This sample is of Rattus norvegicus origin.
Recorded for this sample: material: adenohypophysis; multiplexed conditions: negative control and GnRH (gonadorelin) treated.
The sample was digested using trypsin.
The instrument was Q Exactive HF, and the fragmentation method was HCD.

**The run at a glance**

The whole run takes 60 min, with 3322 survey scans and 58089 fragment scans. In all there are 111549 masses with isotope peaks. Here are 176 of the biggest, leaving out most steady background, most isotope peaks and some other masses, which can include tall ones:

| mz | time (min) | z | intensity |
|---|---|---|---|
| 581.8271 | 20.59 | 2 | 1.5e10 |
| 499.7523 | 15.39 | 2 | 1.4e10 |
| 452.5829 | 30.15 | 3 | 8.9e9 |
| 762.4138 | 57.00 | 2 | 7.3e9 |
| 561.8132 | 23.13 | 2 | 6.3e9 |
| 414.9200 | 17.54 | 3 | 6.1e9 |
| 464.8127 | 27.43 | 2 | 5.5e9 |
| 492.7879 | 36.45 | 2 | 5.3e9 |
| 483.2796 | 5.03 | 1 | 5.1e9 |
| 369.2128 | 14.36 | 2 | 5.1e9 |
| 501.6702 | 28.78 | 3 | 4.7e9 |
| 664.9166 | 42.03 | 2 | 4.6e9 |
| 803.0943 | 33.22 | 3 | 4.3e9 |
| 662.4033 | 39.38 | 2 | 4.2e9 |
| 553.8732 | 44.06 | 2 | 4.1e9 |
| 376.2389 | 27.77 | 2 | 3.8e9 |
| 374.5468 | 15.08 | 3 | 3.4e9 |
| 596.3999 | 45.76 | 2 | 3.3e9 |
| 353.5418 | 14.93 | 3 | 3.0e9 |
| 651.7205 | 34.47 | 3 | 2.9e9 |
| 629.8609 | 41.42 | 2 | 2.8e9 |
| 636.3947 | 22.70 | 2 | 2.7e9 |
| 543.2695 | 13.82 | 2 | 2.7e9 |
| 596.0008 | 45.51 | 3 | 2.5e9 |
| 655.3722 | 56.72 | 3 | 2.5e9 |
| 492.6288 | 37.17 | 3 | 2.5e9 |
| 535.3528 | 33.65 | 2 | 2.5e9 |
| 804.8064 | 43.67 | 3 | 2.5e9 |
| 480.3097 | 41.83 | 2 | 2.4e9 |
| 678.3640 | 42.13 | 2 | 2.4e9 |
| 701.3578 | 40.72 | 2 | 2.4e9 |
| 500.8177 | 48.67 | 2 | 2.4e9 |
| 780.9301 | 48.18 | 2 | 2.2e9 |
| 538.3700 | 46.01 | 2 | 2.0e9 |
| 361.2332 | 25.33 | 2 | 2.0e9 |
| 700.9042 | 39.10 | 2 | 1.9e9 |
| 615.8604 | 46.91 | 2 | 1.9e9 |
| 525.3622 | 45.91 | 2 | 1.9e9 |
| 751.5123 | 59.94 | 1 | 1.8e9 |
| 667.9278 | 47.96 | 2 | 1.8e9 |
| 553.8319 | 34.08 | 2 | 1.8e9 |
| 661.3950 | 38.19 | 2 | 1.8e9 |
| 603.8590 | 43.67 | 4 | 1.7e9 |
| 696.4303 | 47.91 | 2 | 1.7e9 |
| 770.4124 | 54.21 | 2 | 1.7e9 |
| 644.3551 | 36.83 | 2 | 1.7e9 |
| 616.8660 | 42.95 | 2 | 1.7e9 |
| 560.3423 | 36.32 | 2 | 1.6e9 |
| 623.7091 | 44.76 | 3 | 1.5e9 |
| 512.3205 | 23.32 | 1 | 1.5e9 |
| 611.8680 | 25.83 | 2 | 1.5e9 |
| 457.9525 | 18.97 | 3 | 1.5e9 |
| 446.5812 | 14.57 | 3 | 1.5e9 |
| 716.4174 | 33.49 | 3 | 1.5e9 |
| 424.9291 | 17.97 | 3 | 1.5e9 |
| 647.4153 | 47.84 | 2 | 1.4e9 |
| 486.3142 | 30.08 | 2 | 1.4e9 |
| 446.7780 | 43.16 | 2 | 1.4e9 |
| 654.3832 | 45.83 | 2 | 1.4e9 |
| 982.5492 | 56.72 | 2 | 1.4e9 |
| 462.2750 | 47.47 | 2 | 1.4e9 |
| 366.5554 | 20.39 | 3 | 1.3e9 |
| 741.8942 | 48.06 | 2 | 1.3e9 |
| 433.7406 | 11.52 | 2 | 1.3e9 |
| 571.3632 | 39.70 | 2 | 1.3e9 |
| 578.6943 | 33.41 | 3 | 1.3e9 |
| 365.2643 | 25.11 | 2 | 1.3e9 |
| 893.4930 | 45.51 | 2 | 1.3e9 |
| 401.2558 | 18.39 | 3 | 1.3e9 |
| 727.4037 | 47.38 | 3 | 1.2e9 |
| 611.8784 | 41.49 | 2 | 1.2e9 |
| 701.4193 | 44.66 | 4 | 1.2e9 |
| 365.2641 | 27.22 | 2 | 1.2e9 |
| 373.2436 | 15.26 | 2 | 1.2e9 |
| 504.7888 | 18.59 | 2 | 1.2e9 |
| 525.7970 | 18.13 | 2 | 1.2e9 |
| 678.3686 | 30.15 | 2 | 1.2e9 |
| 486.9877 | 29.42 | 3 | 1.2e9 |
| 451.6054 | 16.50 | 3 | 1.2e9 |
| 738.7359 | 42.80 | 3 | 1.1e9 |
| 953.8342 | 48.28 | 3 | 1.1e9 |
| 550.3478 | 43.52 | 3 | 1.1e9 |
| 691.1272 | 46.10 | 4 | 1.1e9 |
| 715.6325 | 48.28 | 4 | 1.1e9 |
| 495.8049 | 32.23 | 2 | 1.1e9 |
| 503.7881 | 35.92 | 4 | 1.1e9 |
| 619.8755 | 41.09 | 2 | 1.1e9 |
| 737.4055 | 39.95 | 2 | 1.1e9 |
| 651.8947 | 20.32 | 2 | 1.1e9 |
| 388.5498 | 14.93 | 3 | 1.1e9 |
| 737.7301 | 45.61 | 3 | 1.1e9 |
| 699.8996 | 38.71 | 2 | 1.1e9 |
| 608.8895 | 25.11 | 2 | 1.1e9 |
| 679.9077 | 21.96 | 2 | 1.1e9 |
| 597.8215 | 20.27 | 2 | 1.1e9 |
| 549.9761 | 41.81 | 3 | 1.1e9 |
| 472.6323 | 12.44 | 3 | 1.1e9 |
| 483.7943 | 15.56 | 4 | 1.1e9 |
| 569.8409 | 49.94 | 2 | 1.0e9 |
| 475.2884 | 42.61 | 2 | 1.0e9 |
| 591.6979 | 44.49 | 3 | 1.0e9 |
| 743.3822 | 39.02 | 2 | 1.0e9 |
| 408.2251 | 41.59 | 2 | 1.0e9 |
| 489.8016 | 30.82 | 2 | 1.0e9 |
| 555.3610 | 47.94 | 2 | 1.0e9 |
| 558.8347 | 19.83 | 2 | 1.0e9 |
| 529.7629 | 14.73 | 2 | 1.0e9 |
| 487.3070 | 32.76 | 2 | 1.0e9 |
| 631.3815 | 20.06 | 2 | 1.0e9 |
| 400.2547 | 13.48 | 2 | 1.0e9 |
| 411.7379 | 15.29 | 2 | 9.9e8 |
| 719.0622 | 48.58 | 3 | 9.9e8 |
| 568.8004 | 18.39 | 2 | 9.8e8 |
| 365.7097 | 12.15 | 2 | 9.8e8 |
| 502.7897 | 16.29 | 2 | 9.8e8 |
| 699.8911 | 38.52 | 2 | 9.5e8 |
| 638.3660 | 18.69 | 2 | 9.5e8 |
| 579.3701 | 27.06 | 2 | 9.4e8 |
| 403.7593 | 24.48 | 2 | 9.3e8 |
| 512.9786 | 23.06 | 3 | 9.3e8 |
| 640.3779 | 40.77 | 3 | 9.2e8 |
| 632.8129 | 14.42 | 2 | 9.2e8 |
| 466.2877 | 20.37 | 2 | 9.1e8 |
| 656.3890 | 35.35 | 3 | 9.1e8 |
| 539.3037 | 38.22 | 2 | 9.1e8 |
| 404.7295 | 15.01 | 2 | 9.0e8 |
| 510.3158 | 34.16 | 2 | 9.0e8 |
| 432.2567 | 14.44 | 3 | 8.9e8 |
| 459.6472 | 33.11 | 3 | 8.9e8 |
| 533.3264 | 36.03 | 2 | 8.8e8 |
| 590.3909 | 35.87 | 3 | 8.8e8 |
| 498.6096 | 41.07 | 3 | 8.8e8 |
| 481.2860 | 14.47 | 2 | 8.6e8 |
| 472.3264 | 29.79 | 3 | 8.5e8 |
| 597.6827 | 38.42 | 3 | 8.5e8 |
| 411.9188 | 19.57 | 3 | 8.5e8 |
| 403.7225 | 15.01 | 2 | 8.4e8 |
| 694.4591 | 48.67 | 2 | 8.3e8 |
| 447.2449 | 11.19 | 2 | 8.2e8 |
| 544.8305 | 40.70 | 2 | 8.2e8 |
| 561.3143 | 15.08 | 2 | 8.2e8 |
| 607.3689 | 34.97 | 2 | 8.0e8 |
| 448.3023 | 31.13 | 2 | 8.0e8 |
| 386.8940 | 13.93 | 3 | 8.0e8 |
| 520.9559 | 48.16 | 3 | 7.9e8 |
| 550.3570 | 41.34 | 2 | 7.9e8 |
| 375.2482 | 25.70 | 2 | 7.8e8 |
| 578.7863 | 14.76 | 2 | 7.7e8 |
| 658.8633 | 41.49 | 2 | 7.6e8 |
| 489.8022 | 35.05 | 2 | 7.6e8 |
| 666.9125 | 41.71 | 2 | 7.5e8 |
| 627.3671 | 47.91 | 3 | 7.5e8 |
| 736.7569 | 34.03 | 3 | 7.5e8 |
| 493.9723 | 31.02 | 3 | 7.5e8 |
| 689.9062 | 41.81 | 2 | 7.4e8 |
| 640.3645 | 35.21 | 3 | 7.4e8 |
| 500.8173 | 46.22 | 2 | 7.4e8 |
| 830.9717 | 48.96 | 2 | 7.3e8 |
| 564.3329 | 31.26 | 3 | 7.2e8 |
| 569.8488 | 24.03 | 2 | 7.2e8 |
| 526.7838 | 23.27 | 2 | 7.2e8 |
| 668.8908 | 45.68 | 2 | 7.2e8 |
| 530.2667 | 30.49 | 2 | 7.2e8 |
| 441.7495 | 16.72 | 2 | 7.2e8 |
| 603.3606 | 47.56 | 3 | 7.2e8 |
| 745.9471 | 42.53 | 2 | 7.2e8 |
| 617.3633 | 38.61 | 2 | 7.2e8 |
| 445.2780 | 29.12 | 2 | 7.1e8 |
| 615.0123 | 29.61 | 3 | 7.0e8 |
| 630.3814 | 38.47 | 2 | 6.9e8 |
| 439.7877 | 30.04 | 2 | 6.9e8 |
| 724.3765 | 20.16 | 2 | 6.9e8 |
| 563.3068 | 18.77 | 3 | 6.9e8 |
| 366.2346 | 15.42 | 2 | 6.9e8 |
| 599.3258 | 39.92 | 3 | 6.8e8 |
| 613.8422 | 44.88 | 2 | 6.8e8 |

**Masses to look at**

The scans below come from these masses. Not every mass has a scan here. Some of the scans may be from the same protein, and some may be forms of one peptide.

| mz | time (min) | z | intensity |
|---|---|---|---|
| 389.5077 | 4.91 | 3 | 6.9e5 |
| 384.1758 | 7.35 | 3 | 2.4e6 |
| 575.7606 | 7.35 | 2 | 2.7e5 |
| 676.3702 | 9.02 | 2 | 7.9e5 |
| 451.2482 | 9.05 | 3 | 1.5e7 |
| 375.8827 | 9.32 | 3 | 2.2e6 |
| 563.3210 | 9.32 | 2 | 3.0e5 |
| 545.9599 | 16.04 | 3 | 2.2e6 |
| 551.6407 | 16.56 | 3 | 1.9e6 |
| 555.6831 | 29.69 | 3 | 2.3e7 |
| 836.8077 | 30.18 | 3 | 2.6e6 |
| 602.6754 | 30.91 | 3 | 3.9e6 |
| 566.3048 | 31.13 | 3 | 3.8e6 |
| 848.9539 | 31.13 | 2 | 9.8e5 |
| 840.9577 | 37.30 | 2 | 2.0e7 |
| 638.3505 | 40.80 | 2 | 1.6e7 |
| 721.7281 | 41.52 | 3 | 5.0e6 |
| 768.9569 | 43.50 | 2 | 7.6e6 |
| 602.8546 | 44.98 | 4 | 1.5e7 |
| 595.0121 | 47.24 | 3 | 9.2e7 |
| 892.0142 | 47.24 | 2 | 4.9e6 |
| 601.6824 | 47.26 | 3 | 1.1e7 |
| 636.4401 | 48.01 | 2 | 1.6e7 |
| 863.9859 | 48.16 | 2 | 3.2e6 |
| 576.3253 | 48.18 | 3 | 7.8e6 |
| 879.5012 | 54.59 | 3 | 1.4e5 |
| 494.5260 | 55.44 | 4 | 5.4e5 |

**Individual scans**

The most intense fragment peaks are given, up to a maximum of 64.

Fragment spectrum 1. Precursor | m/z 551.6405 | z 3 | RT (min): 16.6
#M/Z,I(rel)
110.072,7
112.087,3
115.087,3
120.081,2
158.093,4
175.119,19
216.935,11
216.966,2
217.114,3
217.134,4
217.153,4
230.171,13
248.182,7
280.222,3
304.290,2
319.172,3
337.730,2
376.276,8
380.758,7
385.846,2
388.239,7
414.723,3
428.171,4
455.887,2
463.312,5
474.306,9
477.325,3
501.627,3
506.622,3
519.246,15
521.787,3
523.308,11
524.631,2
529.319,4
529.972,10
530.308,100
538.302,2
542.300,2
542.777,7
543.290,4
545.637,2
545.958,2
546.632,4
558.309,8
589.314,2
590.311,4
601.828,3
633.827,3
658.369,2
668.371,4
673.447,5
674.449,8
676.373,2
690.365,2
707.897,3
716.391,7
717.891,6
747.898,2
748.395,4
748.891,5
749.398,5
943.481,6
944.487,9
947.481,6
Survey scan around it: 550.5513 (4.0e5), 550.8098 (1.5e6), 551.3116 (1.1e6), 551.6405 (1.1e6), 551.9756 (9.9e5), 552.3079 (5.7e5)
Explained peaks: y1 +R 175.119; y4 +SIV 474.306; b2 +[TMT6plex]-K[TMT6plex]S 674.449; b2^2 337.730; b6^2 590.311; b7^2 +S 633.827; b8^2 +I 690.365; y1-NH3 158.093; precursor-CH4SO^3 530.308; precursor-H2O^3 545.637; precursor-NH3^3 545.958; Imm-R-NH3 112.087; whole tag 230.171
Candidate peptides:
* [TMT6plex]-K[TMT6plex]SNM[Oxidation]EDSIVR (high, 90%)
Protein: Cullin-5 (Cul5, Q9JJ31)

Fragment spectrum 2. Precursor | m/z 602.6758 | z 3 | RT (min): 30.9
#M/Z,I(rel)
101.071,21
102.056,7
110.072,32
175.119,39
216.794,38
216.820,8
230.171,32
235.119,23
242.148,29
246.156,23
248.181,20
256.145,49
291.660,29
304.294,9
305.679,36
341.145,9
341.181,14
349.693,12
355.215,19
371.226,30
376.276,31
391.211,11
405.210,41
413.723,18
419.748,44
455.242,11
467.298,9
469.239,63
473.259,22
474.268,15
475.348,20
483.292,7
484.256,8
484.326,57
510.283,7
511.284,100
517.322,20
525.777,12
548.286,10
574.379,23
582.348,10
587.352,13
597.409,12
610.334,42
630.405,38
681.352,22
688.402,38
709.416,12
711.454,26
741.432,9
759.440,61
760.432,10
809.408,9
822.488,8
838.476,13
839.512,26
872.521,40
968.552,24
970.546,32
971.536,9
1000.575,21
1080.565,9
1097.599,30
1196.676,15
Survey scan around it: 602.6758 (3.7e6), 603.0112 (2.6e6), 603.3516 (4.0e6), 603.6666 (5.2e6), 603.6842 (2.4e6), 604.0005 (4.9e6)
Explained peaks: y1 +R 175.119; y4 +PLV 484.326; y5 +L 597.409; y6 +N 711.454; y7 +Q 839.512; y8 +E 968.552; y9 +E 1097.599; y10 +V 1196.676; b3 +[TMT6plex]-GSH 511.284; b3^2 256.145; b4^2 +V 305.679; b5 +V 709.416; b5^2 355.215; b7^2 +EE 484.256; b8^2 +Q 548.286; y4-NH3 467.298; y7-NH3 822.488; y9-NH3 1080.565; a3 483.292; Imm-Q 101.071; Imm-E 102.056; Imm-H 110.072; whole tag 230.171
Candidate peptides:
* [TMT6plex]-GSHVVEEQNLPLVR (very high, 99%)
Protein: TP53-binding protein 1 (Tp53bp1, F1M842)
Likely also present: [TMT6plex]-QDHAQQLATIVEAR, charge 3, m/z 603.67; its peaks: y2 246.156; b2 473.259; y4 474.268; y5 587.352; b4 681.352; y6 688.402; y7 759.440; b5 809.408; y8 872.521; y9 1000.575

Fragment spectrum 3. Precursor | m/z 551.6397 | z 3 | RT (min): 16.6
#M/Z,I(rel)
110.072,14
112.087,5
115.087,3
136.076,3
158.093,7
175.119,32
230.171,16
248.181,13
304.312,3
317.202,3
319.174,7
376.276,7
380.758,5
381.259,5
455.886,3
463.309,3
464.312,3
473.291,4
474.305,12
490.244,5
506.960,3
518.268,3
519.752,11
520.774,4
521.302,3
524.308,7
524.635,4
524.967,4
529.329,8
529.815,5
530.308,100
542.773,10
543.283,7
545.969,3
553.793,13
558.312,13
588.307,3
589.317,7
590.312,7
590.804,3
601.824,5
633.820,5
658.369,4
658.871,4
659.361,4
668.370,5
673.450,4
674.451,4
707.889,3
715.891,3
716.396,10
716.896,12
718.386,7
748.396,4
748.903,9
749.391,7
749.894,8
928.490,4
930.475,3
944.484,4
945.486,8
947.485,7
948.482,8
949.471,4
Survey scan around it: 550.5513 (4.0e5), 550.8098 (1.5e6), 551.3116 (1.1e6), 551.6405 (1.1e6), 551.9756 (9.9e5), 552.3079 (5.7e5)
The same precursor as scan 1 and at about the same time. Shared peaks include scan 1's b2, b6^2, b7^2, y1 and y4.
Explained peaks: y1 +R 175.119; y4 +SIV 474.305; y6 +ED 718.386; b2 +[TMT6plex]-K[TMT6plex]S 674.451; b6^2 590.312; b7^2 +S 633.820; y1-NH3 158.093; precursor-CH4SO^3 530.308; precursor-NH3^3 545.969; Imm-R-NH3 112.087; whole tag 230.171
Candidate peptides:
* [TMT6plex]-K[TMT6plex]SNM[Oxidation]EDSIVR (high, 95%)
Protein: Cullin-5 (Cul5, Q9JJ31)

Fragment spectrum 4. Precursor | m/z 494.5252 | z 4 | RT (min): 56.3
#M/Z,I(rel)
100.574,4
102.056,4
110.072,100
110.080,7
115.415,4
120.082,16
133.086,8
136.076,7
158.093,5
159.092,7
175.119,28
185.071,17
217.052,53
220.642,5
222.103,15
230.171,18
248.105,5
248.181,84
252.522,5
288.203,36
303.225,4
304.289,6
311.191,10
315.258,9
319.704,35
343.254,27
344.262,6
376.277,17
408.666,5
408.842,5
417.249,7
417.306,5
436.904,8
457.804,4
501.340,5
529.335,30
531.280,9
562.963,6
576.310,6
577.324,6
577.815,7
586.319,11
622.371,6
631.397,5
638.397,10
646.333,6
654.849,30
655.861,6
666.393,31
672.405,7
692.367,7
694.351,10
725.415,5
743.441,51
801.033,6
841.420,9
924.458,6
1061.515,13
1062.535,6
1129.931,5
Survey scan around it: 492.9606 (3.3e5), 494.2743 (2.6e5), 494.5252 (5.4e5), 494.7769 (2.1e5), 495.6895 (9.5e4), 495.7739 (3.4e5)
Explained peaks: none made
Candidate peptides: no confident match

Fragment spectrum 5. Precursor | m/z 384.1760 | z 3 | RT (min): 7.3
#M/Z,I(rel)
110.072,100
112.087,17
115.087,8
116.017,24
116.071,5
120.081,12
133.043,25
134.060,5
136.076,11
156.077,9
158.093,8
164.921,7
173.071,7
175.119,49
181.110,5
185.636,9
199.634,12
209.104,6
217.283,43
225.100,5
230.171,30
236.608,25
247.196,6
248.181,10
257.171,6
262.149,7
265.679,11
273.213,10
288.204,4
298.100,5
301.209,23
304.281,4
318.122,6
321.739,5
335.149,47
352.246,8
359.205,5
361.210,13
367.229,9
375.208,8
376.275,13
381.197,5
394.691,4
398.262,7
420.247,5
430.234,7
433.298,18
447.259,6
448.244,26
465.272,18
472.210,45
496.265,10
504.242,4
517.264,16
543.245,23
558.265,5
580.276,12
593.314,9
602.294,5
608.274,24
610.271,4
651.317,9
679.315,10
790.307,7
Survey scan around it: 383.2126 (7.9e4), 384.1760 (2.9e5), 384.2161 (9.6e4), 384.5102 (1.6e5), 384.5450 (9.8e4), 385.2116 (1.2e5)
Explained peaks: y1 +R 175.119; y2 +C[Carbamidomethyl] 335.149; y3 +H 472.210; y3^2 236.608; y4 +A 543.245; y6 +SC[Carbamidomethyl] 790.307; b1 +[TMT6plex]-M 361.210; b2 +S 448.244; b3 +C[Carbamidomethyl] 608.274; b4 +A 679.315; y1-NH3 158.093; y2-NH3 318.122; b2-H2O 430.234; a2 420.247; a3 580.276; a4 651.317; AH-CO internal 181.110; AH internal 209.104; HC[Carbamidomethyl] internal 298.100; Imm-H 110.072; Imm-R-NH3 112.087; Imm-C(cam) 133.043; whole tag 230.171
Candidate peptides:
* [TMT6plex]-MSC[Carbamidomethyl]AHC[Carbamidomethyl]R (very high, 99%)
Protein: Zinc finger MYM-type containing 3 (Zmym3, A0A8I6A895)

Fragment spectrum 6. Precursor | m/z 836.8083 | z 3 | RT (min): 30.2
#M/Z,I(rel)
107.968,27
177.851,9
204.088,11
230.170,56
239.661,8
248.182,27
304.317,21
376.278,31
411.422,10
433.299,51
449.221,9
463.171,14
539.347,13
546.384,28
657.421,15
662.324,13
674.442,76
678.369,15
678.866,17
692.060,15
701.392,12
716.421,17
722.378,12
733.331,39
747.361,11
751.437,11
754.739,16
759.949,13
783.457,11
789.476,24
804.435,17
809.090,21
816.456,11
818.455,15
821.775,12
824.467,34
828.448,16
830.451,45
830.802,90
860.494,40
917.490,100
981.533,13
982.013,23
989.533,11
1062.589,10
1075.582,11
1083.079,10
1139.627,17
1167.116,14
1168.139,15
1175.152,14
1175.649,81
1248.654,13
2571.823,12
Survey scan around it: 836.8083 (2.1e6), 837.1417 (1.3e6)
Explained peaks: y1 +K[TMT6plex] 376.278; y2 +G 433.299; y3 +L 546.384; y4 +Q 674.442; y5 +D 789.476; y6 +A 860.494; y7 +E 989.533; b8^2 716.421; b9^2 +S 759.949; b10^2 +E 824.467; b12^2 +AD 917.490; b13^2 +Q 981.533; y4-NH3 657.421; precursor-NH3^3 830.802; whole tag 230.170
Candidate peptides:
* [TMT6plex]-RK[TMT6plex]PLFC[Carbamidomethyl]GNSEADQLGK[TMT6plex] isolated at M+1 (very high, 99%)
Protein: Cyclin-dependent kinase 4 (Cdk4, P35426)

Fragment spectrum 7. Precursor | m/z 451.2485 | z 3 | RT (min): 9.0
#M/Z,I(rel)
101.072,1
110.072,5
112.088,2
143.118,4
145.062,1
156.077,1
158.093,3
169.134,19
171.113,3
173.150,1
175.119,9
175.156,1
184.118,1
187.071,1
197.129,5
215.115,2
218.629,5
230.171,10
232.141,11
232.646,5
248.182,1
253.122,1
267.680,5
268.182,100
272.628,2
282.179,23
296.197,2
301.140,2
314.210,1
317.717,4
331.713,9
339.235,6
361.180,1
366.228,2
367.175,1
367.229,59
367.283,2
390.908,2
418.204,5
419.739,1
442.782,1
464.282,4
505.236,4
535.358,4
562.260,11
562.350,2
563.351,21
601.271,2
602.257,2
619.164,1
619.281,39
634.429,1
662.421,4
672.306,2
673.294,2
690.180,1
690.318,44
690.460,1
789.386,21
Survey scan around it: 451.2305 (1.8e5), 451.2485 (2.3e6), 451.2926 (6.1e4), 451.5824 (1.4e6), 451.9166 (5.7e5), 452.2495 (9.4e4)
Explained peaks: y1 +R 175.119; y2 +G 232.141; y3 +E 361.180; y4 +G 418.204; y5 +S 505.236; y5^2 253.122; y6 +G 562.260; y7 +G 619.281; y8 +A 690.318; y9 +V 789.386; b1 +[TMT6plex]-H 367.229; b1^2 184.118; b2 +P 464.282; b2^2 232.646; b3 +V 563.351; b3^2 282.179; b4 +V 662.421; b4^2 331.713; y1-NH3 158.093; y2-NH3 215.115; y6-H2O^2 272.628; y7-H2O 601.271; y7-NH3 602.257; y7-H2O^2 301.140; y8-H2O 672.306; y8-NH3 673.294; a1 339.235; a3 535.358; VA-CO internal 143.118; GS internal 145.062; PV-CO internal 169.134; VA internal 171.113; GE internal 187.071; PV internal 197.129; PVV internal 296.197; Imm-H 110.072; Imm-R-NH3 112.088; whole tag 230.171
Candidate peptides:
* [TMT6plex]-HPVVAGGSGEGR (very high, 99%)
Protein: La ribonucleoprotein 1, translational regulator (Larp1, A0A8I6GJC3)

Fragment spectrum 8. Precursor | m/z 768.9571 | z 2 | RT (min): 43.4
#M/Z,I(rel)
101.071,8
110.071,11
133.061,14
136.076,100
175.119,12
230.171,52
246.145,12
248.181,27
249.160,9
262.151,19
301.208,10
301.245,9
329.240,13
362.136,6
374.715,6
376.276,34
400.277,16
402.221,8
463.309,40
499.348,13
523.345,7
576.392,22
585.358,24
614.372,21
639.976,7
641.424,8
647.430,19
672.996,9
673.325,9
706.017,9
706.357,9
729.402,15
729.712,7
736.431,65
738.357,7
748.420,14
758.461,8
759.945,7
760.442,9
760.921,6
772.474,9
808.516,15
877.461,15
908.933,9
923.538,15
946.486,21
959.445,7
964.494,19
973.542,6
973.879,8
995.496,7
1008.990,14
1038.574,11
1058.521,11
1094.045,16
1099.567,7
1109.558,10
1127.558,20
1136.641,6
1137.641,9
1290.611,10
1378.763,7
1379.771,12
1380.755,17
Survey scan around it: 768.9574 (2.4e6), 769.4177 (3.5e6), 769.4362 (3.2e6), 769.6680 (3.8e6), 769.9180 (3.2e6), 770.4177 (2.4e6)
Explained peaks: y1 +K[TMT6plex] 376.276; y2 +F 523.345; y5 +ATI 808.516; y6 +D 923.538; y7 +N[Deamidated] 1038.574; y8 +V 1137.641; b1 +[TMT6plex]-A 301.208; b2 +V 400.277; b3 +V 499.348; b4 +N[Deamidated] 614.372; b5 +D 729.402; precursor-H2O^2 759.945; precursor-NH3^2 760.442; whole tag 230.171
Candidate peptides:
* [TMT6plex]-AVVN[Deamidated]DATIFK[TMT6plex] (very high, 99%)
Protein: Cullin-5 (Cul5, Q9JJ31)

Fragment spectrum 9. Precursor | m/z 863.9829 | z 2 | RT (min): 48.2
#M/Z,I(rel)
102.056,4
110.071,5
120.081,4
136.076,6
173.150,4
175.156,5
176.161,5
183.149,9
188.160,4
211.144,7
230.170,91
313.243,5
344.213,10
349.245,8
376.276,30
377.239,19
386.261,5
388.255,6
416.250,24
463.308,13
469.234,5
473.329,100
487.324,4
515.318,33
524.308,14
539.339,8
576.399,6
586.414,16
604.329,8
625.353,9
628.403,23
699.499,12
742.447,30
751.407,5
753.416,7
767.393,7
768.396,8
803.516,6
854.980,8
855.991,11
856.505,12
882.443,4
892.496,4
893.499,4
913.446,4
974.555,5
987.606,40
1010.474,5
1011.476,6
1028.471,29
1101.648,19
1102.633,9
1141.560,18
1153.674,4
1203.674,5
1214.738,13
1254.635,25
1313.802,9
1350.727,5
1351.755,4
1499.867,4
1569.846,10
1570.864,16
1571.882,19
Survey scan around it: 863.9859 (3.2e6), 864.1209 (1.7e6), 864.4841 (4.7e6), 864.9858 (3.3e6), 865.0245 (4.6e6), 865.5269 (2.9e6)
Explained peaks: y1 +K[TMT6plex] 376.276; y2 +P 473.329; y3 +L 586.414; y4 +I 699.499; y6 +C[Carbamidomethyl]D 974.555; y8 +TQ 1203.674; y9 +F 1350.727; b1 +[TMT6plex]-F 377.239; b2 +F 524.308; b3 +T 625.353; b4 +Q 753.416; b5 +C[Carbamidomethyl] 913.446; b6 +D 1028.471; b7 +I 1141.560; b8 +L 1254.635; a1 349.245; precursor-H2O^2 854.980; Imm-F 120.081; whole tag 230.170
Candidate peptides:
* [TMT6plex]-FFTQC[Carbamidomethyl]DILPK[TMT6plex] (very high, 99%)
Protein: Cullin-5 (Cul5, Q9JJ31)

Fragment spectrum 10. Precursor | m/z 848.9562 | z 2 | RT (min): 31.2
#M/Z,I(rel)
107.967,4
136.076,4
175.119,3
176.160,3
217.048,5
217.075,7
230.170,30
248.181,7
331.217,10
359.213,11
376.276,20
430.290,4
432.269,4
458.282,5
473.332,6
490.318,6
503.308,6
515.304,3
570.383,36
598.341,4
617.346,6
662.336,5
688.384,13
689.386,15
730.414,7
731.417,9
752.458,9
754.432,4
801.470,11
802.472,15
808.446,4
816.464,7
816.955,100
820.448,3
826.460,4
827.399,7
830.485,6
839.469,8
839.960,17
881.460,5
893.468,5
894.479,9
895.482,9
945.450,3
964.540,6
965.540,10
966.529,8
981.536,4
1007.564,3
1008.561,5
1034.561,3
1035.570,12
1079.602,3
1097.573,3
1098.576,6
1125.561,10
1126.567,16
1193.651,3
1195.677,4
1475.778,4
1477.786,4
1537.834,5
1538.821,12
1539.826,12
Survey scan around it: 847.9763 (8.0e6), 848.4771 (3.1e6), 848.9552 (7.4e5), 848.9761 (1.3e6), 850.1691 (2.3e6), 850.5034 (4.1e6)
Explained peaks: y1 +K[TMT6plex] 376.276; y2 +N 490.318; y4 +YV 752.458; y7 +PAD 1035.570; b1 +[TMT6plex]-E 359.213; b2 +V 458.282; b3 +G 515.304; b4 +M[Oxidation] 662.336; b7 +PAD 945.450; b4-CH4SO 598.341; b7-CH4SO 881.460; a1 331.217; a2 430.290; precursor-CH4SO^2 816.955; precursor-H2O^2 839.960; Imm-Y 136.076; whole tag 230.170
Candidate peptides:
* [TMT6plex]-EVGM[Oxidation]PADYVNK[TMT6plex] (very high, 99%)
Protein: Cullin-5 (Cul5, Q9JJ31)
Likely also present: [TMT6plex]-TTANAIYC[Carbamidomethyl]PPK[TMT6plex], charge 2, m/z 847.47; its peaks: b2 432.269; y2 473.332; y3 570.383; b4 617.346; b5 688.384; y4 730.414; b6 801.470

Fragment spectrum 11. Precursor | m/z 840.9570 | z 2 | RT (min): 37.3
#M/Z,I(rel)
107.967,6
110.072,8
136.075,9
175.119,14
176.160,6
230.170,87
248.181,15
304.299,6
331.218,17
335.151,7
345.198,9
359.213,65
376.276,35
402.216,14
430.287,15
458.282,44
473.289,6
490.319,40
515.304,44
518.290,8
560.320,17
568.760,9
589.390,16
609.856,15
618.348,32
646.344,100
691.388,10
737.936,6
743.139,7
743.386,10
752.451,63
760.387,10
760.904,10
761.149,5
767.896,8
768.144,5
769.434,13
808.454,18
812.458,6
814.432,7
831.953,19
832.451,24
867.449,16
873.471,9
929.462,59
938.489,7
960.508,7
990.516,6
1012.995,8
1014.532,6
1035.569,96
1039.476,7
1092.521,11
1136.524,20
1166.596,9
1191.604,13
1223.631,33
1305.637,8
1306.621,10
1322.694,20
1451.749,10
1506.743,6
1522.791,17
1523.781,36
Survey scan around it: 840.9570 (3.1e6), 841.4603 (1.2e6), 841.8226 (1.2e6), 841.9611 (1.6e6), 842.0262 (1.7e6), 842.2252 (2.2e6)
Relative to scan 10, the neutral mass is about 16.00 Da lighter. Recurring here: scan 10's b1, b2, b3, y1, y2, y4 and y7. Shifted by that mass: that scan's b4 to 646.344, b7 to 929.462.
Explained peaks: y1 +K[TMT6plex] 376.276; y2 +N 490.319; y3 +V 589.390; y4 +Y 752.451; y7 +PAD 1035.569; y7^2 518.290; y9 +GM 1223.631; y10 +V 1322.694; b1 +[TMT6plex]-E 359.213; b2 +V 458.282; b3 +G 515.304; b4 +M 646.344; b6 +PA 814.432; b7 +D 929.462; b8 +Y 1092.521; b9 +V 1191.604; b10 +N 1305.637; y2-NH3 473.289; a1 331.218; a2 430.287; a4 618.348; precursor-H2O^2 831.953; precursor-NH3^2 832.451; Imm-Y 136.075; whole tag 230.170
Candidate peptides:
* [TMT6plex]-EVGMPADYVNK[TMT6plex] (very high, 99%)
Protein: Cullin-5 (Cul5, Q9JJ31)
Likely also present: [TMT6plex]-C[Carbamidomethyl]QEILSVDC[Carbamidomethyl]STNNPAQANLR, charge 3, m/z 840.41; its peaks: y1 175.119; b4 760.387; y7 769.434; b5 873.471; b6 960.508

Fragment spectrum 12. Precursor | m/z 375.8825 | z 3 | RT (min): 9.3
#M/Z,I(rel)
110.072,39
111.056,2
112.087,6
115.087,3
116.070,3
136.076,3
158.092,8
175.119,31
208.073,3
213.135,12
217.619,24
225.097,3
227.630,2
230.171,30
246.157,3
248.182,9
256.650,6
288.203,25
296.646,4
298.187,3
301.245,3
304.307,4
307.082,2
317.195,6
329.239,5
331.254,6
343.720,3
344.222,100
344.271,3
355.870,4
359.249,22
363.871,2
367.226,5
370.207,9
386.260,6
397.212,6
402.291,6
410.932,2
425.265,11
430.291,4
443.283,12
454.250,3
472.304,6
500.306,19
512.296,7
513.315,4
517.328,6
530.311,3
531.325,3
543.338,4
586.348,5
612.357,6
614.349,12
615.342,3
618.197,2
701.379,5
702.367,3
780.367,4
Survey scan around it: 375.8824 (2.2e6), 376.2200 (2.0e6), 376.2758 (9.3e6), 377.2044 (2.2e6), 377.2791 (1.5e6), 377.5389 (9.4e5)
Explained peaks: y1 +R 175.119; y2 +L 288.203; y3 +H 425.265; y3^2 213.135; y4 +S 512.296; y4^2 256.650; b1 +[TMT6plex]-V 329.239; b2 +G 386.260; b3 +G 443.283; b4 +G 500.306; b5 +N 614.349; b6 +S 701.379; y1-NH3 158.092; y8-NH3 780.367; a1 301.245; a5 586.348; precursor-NH3^3 370.207; Imm-H 110.072; Imm-R-NH3 112.087; whole tag 230.171
Candidate peptides:
* [TMT6plex]-VGGGNSHLR (very high, 99%)
Protein: GRB10 interacting GYF protein 1 (Gigyf1, A0ABK0LD97)

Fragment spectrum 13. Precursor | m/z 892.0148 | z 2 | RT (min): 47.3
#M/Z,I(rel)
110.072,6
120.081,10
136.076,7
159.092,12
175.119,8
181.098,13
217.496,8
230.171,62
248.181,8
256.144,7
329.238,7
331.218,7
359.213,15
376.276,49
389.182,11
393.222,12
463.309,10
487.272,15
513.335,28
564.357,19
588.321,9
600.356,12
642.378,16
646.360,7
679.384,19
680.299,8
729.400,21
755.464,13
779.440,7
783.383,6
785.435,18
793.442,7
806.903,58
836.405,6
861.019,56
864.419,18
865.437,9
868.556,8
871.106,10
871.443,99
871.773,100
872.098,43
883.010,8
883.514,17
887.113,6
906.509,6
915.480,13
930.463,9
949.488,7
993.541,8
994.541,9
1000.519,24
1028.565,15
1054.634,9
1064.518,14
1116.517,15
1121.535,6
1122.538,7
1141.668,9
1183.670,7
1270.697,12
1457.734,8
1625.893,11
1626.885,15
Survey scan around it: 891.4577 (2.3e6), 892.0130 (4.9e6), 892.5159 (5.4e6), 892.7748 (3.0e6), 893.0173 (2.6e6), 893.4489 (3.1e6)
Explained peaks: y1 +K[TMT6plex] 376.276; y2 +H 513.335; y3 +E 642.378; y4 +I 755.464; y5 +L 868.556; y6 +W 1054.634; y7 +E 1183.670; b1 +[TMT6plex]-E 359.213; b2 +Q 487.272; b3 +I 600.356; b4 +E 729.400; b5 +W 915.480; b6 +L 1028.565; b8 +IE 1270.697; a1 331.218; precursor-H2O^2 883.010; Imm-H 110.072; Imm-W 159.092; whole tag 230.171
Candidate peptides:
* [TMT6plex]-EQIEWLIEHK[TMT6plex] (very high, 99%)
Protein: Cullin-5 (Cul5, Q9JJ31)

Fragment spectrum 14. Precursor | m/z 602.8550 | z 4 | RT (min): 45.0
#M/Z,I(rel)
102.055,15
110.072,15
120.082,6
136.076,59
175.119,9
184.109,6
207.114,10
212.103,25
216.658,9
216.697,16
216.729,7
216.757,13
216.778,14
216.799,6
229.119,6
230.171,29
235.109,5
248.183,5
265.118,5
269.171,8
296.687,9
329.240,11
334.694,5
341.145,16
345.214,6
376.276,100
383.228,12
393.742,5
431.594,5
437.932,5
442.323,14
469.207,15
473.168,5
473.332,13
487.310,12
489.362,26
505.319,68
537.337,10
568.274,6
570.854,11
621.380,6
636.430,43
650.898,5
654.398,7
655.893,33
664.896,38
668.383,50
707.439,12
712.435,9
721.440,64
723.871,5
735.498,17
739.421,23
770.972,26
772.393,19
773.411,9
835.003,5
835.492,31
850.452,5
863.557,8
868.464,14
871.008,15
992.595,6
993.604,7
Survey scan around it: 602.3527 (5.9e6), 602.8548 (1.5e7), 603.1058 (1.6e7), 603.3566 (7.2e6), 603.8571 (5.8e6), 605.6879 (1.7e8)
Explained peaks: y1 +K[TMT6plex] 376.276; y2 +E 505.319; y3 +Y 668.383; y3^2 334.694; y4 +A 739.421; y5 +E 868.464; b1 +[TMT6plex]-V 329.240; b2 +L 442.323; b4 +PD 654.398; b6^2 +K[TMT6plex]E 570.854; b7^2 +T 621.380; b8^2 +S 664.896; b9^2 +L 721.440; b10^2 +V 770.972; b11^2 +E 835.492; b12^2 +A 871.008; y2-H2O 487.310; y5-H2O 850.452; b8-H2O^2 655.893; b9-H2O^2 712.435; AY-CO internal 207.114; VE internal 229.119; AY internal 235.109; Imm-E 102.055; Imm-Y 136.076; whole tag 230.171
Candidate peptides:
* [TMT6plex]-VLPDK[TMT6plex]ETSLVEAYEK[TMT6plex] (very high, 99%)
Protein: Dihydropyrimidinase-related protein 5 (Dpysl5, Q9JHU0)

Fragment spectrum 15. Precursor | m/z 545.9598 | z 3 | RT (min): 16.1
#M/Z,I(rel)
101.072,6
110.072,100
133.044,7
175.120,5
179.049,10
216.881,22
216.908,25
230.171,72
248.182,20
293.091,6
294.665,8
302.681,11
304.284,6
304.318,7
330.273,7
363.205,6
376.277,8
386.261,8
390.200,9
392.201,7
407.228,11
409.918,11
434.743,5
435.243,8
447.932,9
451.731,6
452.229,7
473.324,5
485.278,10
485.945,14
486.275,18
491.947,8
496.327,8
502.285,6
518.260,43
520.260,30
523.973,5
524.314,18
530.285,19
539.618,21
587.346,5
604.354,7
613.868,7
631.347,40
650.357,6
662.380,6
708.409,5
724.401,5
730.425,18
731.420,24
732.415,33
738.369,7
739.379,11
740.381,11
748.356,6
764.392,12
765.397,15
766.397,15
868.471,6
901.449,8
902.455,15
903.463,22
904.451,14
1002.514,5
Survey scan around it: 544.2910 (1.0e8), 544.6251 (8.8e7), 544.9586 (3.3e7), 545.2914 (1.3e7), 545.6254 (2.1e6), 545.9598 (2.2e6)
Explained peaks: none made
Candidate peptides: unidentified

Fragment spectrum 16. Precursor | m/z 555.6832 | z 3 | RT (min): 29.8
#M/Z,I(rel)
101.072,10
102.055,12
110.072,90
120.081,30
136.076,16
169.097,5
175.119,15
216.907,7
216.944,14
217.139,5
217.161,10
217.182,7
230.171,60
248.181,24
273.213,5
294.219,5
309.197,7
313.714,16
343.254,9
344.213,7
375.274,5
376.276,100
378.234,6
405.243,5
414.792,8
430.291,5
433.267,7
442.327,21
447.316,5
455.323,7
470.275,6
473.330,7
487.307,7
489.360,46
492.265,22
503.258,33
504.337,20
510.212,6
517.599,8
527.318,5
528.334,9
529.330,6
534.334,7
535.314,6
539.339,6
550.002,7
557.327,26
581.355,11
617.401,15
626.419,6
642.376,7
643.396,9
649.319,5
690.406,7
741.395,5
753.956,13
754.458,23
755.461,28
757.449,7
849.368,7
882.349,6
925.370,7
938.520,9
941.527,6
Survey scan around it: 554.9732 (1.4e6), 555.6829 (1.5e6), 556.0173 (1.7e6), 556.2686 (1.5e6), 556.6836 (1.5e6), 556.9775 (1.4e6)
Explained peaks: y1 +K[TMT6plex] 376.276; y2 +Q 504.337; y4 +AD 690.406; b1^2 +[TMT6plex]-K[TMT6plex] 294.219; b3^2 +IQ 414.792; b6^2 +FAD 581.355; y2-NH3 487.307; precursor-NH3^3 550.002; Imm-Q 101.072; Imm-F 120.081; whole tag 230.171
Candidate peptides:
* [TMT6plex]-K[TMT6plex]IQFADQK[TMT6plex] (very high, 99%)
Protein: Adenosylhomocysteinase-like 2 (Ahcyl2, A0A8I6ABA9)

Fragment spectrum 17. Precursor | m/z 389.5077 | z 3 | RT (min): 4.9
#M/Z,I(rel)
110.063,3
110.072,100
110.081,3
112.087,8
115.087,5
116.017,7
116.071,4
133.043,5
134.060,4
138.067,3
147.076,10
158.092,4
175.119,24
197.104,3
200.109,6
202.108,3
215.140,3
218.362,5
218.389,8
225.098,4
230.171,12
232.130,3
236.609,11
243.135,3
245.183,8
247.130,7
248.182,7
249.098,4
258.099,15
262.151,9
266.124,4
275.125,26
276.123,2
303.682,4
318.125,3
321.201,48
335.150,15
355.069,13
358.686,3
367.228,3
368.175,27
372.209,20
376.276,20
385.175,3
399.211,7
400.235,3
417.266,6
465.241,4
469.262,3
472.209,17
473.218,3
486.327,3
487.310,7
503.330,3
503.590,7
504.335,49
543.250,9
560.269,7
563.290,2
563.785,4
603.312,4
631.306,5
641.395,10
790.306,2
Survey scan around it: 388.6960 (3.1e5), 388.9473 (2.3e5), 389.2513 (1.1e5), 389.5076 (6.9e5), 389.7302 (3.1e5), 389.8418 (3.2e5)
Against scan 5, the neutral mass is about 16.00 Da heavier. The peaks in common include scan 5's y1, y2, y3, y3^2, y4 and y6.
Explained peaks: y1 +R 175.119; y2 +C[Carbamidomethyl] 335.150; y3 +H 472.209; y3^2 236.609; y4 +A 543.250; y6 +SC[Carbamidomethyl] 790.306; y1-NH3 158.092; y2-NH3 318.125; b3-CH4SO 560.269; b4-CH4SO 631.306; precursor-CH4SO^3 368.175; Imm-H 110.072; Imm-R-NH3 112.087; Imm-C(cam) 133.043; whole tag 230.171
Candidate peptides:
* [TMT6plex]-M[Oxidation]SC[Carbamidomethyl]AHC[Carbamidomethyl]R (very high, 99%)
Protein: Zinc finger MYM-type containing 3 (Zmym3, A0A8I6A895)

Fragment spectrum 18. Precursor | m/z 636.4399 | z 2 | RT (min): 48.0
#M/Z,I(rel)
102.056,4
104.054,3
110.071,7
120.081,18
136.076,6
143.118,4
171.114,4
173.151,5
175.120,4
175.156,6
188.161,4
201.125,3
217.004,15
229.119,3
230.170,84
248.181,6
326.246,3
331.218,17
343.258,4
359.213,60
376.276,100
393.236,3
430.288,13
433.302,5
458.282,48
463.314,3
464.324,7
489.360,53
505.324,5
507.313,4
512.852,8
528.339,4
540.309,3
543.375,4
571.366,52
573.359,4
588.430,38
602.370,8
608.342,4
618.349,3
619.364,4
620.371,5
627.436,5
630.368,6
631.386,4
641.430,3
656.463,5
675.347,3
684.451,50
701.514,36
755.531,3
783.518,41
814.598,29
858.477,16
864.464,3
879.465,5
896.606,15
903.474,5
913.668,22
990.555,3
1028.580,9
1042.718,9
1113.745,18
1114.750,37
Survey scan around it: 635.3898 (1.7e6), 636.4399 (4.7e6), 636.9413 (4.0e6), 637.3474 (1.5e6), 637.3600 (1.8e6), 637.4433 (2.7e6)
Explained peaks: y1 +K[TMT6plex] 376.276; y2 +L 489.360; y3 +V 588.430; y4 +L 701.514; y5 +L 814.598; y6 +V 913.668; b1 +[TMT6plex]-E 359.213; b2 +V 458.282; b3 +L 571.366; b4 +L 684.451; b5 +V 783.518; b6 +L 896.606; a1 331.218; a2 430.288; a3 543.375; precursor-H2O^2 627.436; VLL internal 326.246; Imm-E 102.056; whole tag 230.170
Candidate peptides:
* [TMT6plex]-EVLLVLK[TMT6plex] (very high, 99%)
Protein: Cullin-5 (Cul5, Q9JJ31)

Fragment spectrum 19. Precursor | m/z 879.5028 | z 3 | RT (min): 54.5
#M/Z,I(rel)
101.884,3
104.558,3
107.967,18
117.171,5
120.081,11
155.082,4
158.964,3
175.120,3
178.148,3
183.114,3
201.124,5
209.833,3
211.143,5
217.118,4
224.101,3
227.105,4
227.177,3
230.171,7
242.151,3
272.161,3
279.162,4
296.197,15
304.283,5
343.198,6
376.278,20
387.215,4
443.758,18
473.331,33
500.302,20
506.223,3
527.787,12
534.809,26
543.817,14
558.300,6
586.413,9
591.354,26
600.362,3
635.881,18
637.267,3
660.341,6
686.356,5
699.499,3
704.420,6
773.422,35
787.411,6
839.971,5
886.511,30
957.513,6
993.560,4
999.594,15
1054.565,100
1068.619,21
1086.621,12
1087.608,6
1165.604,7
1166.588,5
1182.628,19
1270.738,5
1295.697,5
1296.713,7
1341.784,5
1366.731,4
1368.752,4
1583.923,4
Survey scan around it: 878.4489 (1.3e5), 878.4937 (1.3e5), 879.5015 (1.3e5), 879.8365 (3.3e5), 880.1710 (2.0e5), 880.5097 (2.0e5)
Explained peaks: y2 +PT 217.118; y6 558.300; y7 +Q 686.356; y8 +T 787.411; y10 +GL 957.513; y11 +P 1054.565; y11^2 527.787; y12 +Q 1182.628; y13 +L 1295.697; y14 +A 1366.731; b4 660.341; b5 +I 773.422; b6 +L 886.511; b7 +I 999.594; b8 +S 1086.621; b10 +LA 1270.738; b11 +A 1341.784; y12-NH3 1165.604; b8-H2O 1068.619; PG internal 155.082; IS-H2O internal 183.114; IS internal 201.124; IL internal 227.177; LQ internal 242.151; SLA internal 272.161; LTQ internal 343.198; whole tag 230.171
Candidate peptides:
* [TMT6plex]-TEEAILISLAALQPGLTQGGARPT (very high, 99%)
Protein: 28S rRNA (uridine-N(3))-methyltransferase (Spout1, A0A8I5ZVR0)

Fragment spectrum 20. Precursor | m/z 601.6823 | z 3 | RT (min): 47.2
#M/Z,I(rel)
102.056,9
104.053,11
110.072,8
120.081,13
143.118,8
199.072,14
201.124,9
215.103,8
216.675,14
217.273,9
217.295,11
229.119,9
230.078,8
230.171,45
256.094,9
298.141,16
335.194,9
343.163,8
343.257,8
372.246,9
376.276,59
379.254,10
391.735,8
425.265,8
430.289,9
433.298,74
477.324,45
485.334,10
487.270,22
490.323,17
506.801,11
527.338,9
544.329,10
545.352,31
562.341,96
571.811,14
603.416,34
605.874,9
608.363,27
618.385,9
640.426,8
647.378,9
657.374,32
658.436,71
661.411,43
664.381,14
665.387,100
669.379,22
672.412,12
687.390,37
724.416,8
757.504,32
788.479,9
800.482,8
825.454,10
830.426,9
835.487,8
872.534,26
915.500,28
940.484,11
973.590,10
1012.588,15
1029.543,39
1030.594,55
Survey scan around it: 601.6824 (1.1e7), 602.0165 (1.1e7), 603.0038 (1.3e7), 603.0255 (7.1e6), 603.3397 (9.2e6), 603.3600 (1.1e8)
Explained peaks: y1 +K[TMT6plex] 376.276; y2 +G 433.298; y3 +E 562.341; y4 +V 661.411; b2 +[TMT6plex]-AA 372.246; b3 +D 487.270; b5 +IS 687.390; b7 +LD 915.500; b8 +N 1029.543; y3-H2O 544.329; b5-H2O 669.379; LDN internal 343.163; Imm-E 102.056; whole tag 230.171
Candidate peptides:
* [TMT6plex]-AADISLDNLVEGK[TMT6plex] (very high, 99%)
Protein: TP53-binding protein 1 (Tp53bp1, F1M842)

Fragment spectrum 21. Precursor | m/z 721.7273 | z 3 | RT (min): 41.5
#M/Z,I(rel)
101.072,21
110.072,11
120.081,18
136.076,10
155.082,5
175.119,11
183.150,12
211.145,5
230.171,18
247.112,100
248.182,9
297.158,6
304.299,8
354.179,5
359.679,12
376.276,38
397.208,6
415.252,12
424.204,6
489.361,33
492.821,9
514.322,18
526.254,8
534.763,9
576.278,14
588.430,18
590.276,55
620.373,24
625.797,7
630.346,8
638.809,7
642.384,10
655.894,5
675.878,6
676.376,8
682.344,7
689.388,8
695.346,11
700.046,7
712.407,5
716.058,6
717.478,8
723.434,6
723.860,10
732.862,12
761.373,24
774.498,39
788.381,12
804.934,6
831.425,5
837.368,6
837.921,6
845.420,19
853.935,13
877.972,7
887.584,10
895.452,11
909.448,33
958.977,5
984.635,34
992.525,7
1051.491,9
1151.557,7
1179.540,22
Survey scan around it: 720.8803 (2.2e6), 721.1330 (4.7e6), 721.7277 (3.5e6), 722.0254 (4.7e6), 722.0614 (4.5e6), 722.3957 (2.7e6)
Explained peaks: y1 +K[TMT6plex] 376.276; y2 +I 489.361; y3 +V 588.430; y4 +E 717.478; y5 +G 774.498; y6 +L 887.584; y7 +P 984.635; y7^2 492.821; b4^2 359.679; b5^2 +E 424.204; b7 +GF 1051.491; b7^2 526.254; b8 +Q 1179.540; b8^2 590.276; b9^2 +P 638.809; b10^2 +L 695.346; b11^2 +G 723.860; b12^2 +E 788.381; b13^2 +V 837.921; a8 1151.557; precursor-NH3^3 716.058; PL-CO internal 183.150; PL internal 211.145; PLGE internal 397.208; Imm-Q 101.072; Imm-F 120.081; whole tag 230.171
Candidate peptides:
* [TMT6plex]-RGC[Carbamidomethyl]DEGFQPLGEVIK[TMT6plex] (very high, 99%)
Protein: GRB10 interacting GYF protein 1 (Gigyf1, A0ABK0LD97)

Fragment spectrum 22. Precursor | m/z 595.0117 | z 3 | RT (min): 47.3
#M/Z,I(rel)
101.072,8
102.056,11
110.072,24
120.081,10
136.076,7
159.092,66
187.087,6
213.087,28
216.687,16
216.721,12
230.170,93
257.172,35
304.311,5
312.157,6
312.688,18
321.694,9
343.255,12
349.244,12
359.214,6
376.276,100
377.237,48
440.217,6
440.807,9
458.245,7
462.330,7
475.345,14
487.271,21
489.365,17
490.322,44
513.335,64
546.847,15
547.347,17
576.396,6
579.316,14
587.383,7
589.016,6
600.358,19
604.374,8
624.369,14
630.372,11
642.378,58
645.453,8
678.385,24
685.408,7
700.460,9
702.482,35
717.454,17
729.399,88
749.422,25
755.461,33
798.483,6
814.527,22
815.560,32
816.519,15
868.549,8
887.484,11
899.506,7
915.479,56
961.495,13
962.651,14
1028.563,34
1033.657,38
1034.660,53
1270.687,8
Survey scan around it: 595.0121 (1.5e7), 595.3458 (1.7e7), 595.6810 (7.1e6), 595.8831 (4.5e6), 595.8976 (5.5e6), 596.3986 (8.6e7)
The same neutral mass as scan 13, at another charge and at about the same time. Shared peaks include that scan's b5, b6, b8, y1, y2, y3, y4 and y5.
Explained peaks: y1 +K[TMT6plex] 376.276; y2 +H 513.335; y2^2 257.172; y3 +E 642.378; y3^2 321.694; y4 +I 755.461; y5 +L 868.549; b1 +[TMT6plex]-E 359.214; b2 +Q 487.271; b3 +I 600.358; b4 +E 729.399; b5 +W 915.479; b6 +L 1028.563; b8 +IE 1270.687; y3-H2O 624.369; y3-H2O^2 312.688; a5 887.484; Imm-Q 101.072; Imm-E 102.056; Imm-H 110.072; Imm-W 159.092; whole tag 230.170
Candidate peptides:
* [TMT6plex]-EQIEWLIEHK[TMT6plex] (very high, 99%)
Protein: Cullin-5 (Cul5, Q9JJ31)

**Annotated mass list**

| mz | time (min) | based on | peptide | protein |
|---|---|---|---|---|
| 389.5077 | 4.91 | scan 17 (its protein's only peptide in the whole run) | [TMT6plex]-M[Oxidation]SC[Carbamidomethyl]AHC[Carbamidomethyl]R | Zmym3 (rests on one peptide) |
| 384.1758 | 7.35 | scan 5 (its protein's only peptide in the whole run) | [TMT6plex]-MSC[Carbamidomethyl]AHC[Carbamidomethyl]R | Zmym3 (rests on one peptide) |
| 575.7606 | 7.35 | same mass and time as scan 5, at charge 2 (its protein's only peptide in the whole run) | [TMT6plex]-MSC[Carbamidomethyl]AHC[Carbamidomethyl]R | Zmym3 (rests on one peptide) |
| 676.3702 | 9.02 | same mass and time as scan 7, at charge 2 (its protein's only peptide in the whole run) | [TMT6plex]-HPVVAGGSGEGR | Larp1 (rests on one peptide) |
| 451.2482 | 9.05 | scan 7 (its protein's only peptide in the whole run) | [TMT6plex]-HPVVAGGSGEGR | Larp1 (rests on one peptide) |
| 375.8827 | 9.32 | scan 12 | [TMT6plex]-VGGGNSHLR | Gigyf1 |
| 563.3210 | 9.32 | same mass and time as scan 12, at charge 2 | [TMT6plex]-VGGGNSHLR | Gigyf1 |
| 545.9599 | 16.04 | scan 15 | no label | - |
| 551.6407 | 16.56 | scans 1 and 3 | [TMT6plex]-K[TMT6plex]SNM[Oxidation]EDSIVR | Cul5 |
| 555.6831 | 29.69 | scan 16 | [TMT6plex]-K[TMT6plex]IQFADQK[TMT6plex] | Ahcyl2 |
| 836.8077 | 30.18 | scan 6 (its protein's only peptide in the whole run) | [TMT6plex]-RK[TMT6plex]PLFC[Carbamidomethyl]GNSEADQLGK[TMT6plex] isolated at M+1 | Cdk4 (rests on one peptide) |
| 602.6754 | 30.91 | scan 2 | [TMT6plex]-GSHVVEEQNLPLVR | Tp53bp1 |
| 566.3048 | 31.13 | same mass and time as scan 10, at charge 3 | [TMT6plex]-EVGM[Oxidation]PADYVNK[TMT6plex] | Cul5 |
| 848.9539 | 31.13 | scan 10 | [TMT6plex]-EVGM[Oxidation]PADYVNK[TMT6plex] | Cul5 |
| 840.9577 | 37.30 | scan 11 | [TMT6plex]-EVGMPADYVNK[TMT6plex] | Cul5 |
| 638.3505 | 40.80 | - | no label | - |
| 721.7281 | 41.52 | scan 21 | [TMT6plex]-RGC[Carbamidomethyl]DEGFQPLGEVIK[TMT6plex] | Gigyf1 |
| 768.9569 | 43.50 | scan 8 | [TMT6plex]-AVVN[Deamidated]DATIFK[TMT6plex] | Cul5 |
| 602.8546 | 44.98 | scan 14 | [TMT6plex]-VLPDK[TMT6plex]ETSLVEAYEK[TMT6plex] | Dpysl5 |
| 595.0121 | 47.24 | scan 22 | [TMT6plex]-EQIEWLIEHK[TMT6plex] | Cul5 |
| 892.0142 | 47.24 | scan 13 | [TMT6plex]-EQIEWLIEHK[TMT6plex] | Cul5 |
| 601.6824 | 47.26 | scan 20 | [TMT6plex]-AADISLDNLVEGK[TMT6plex] | Tp53bp1 |
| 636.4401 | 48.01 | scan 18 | [TMT6plex]-EVLLVLK[TMT6plex] | Cul5 |
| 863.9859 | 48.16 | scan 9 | [TMT6plex]-FFTQC[Carbamidomethyl]DILPK[TMT6plex] | Cul5 |
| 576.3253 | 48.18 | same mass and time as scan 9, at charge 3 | [TMT6plex]-FFTQC[Carbamidomethyl]DILPK[TMT6plex] | Cul5 |
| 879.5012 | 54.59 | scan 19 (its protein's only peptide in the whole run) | [TMT6plex]-TEEAILISLAALQPGLTQGGARPT | Spout1 (rests on one peptide) |
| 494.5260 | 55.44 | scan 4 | no label | - |

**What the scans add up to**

- Scans 1, 3, 8, 9, 10, 11, 13, 18 and 22: 6 peptides of Cullin-5 (Cul5, Q9JJ31). These scans cover residues 100-109, 127-136, 375-384, 436-442, 482-492 and 755-764 of its 780 residues.
- Scans 2 and 20: 2 peptides of TP53-binding protein 1 (Tp53bp1, F1M842). These scans cover residues 250-263 and 1614-1626 of its 1972 residues.
- Scans 12 and 21: 2 peptides of GRB10 interacting GYF protein 1 (Gigyf1, A0ABK0LD97). These scans cover residues 312-320 and 557-571 of its 1088 residues.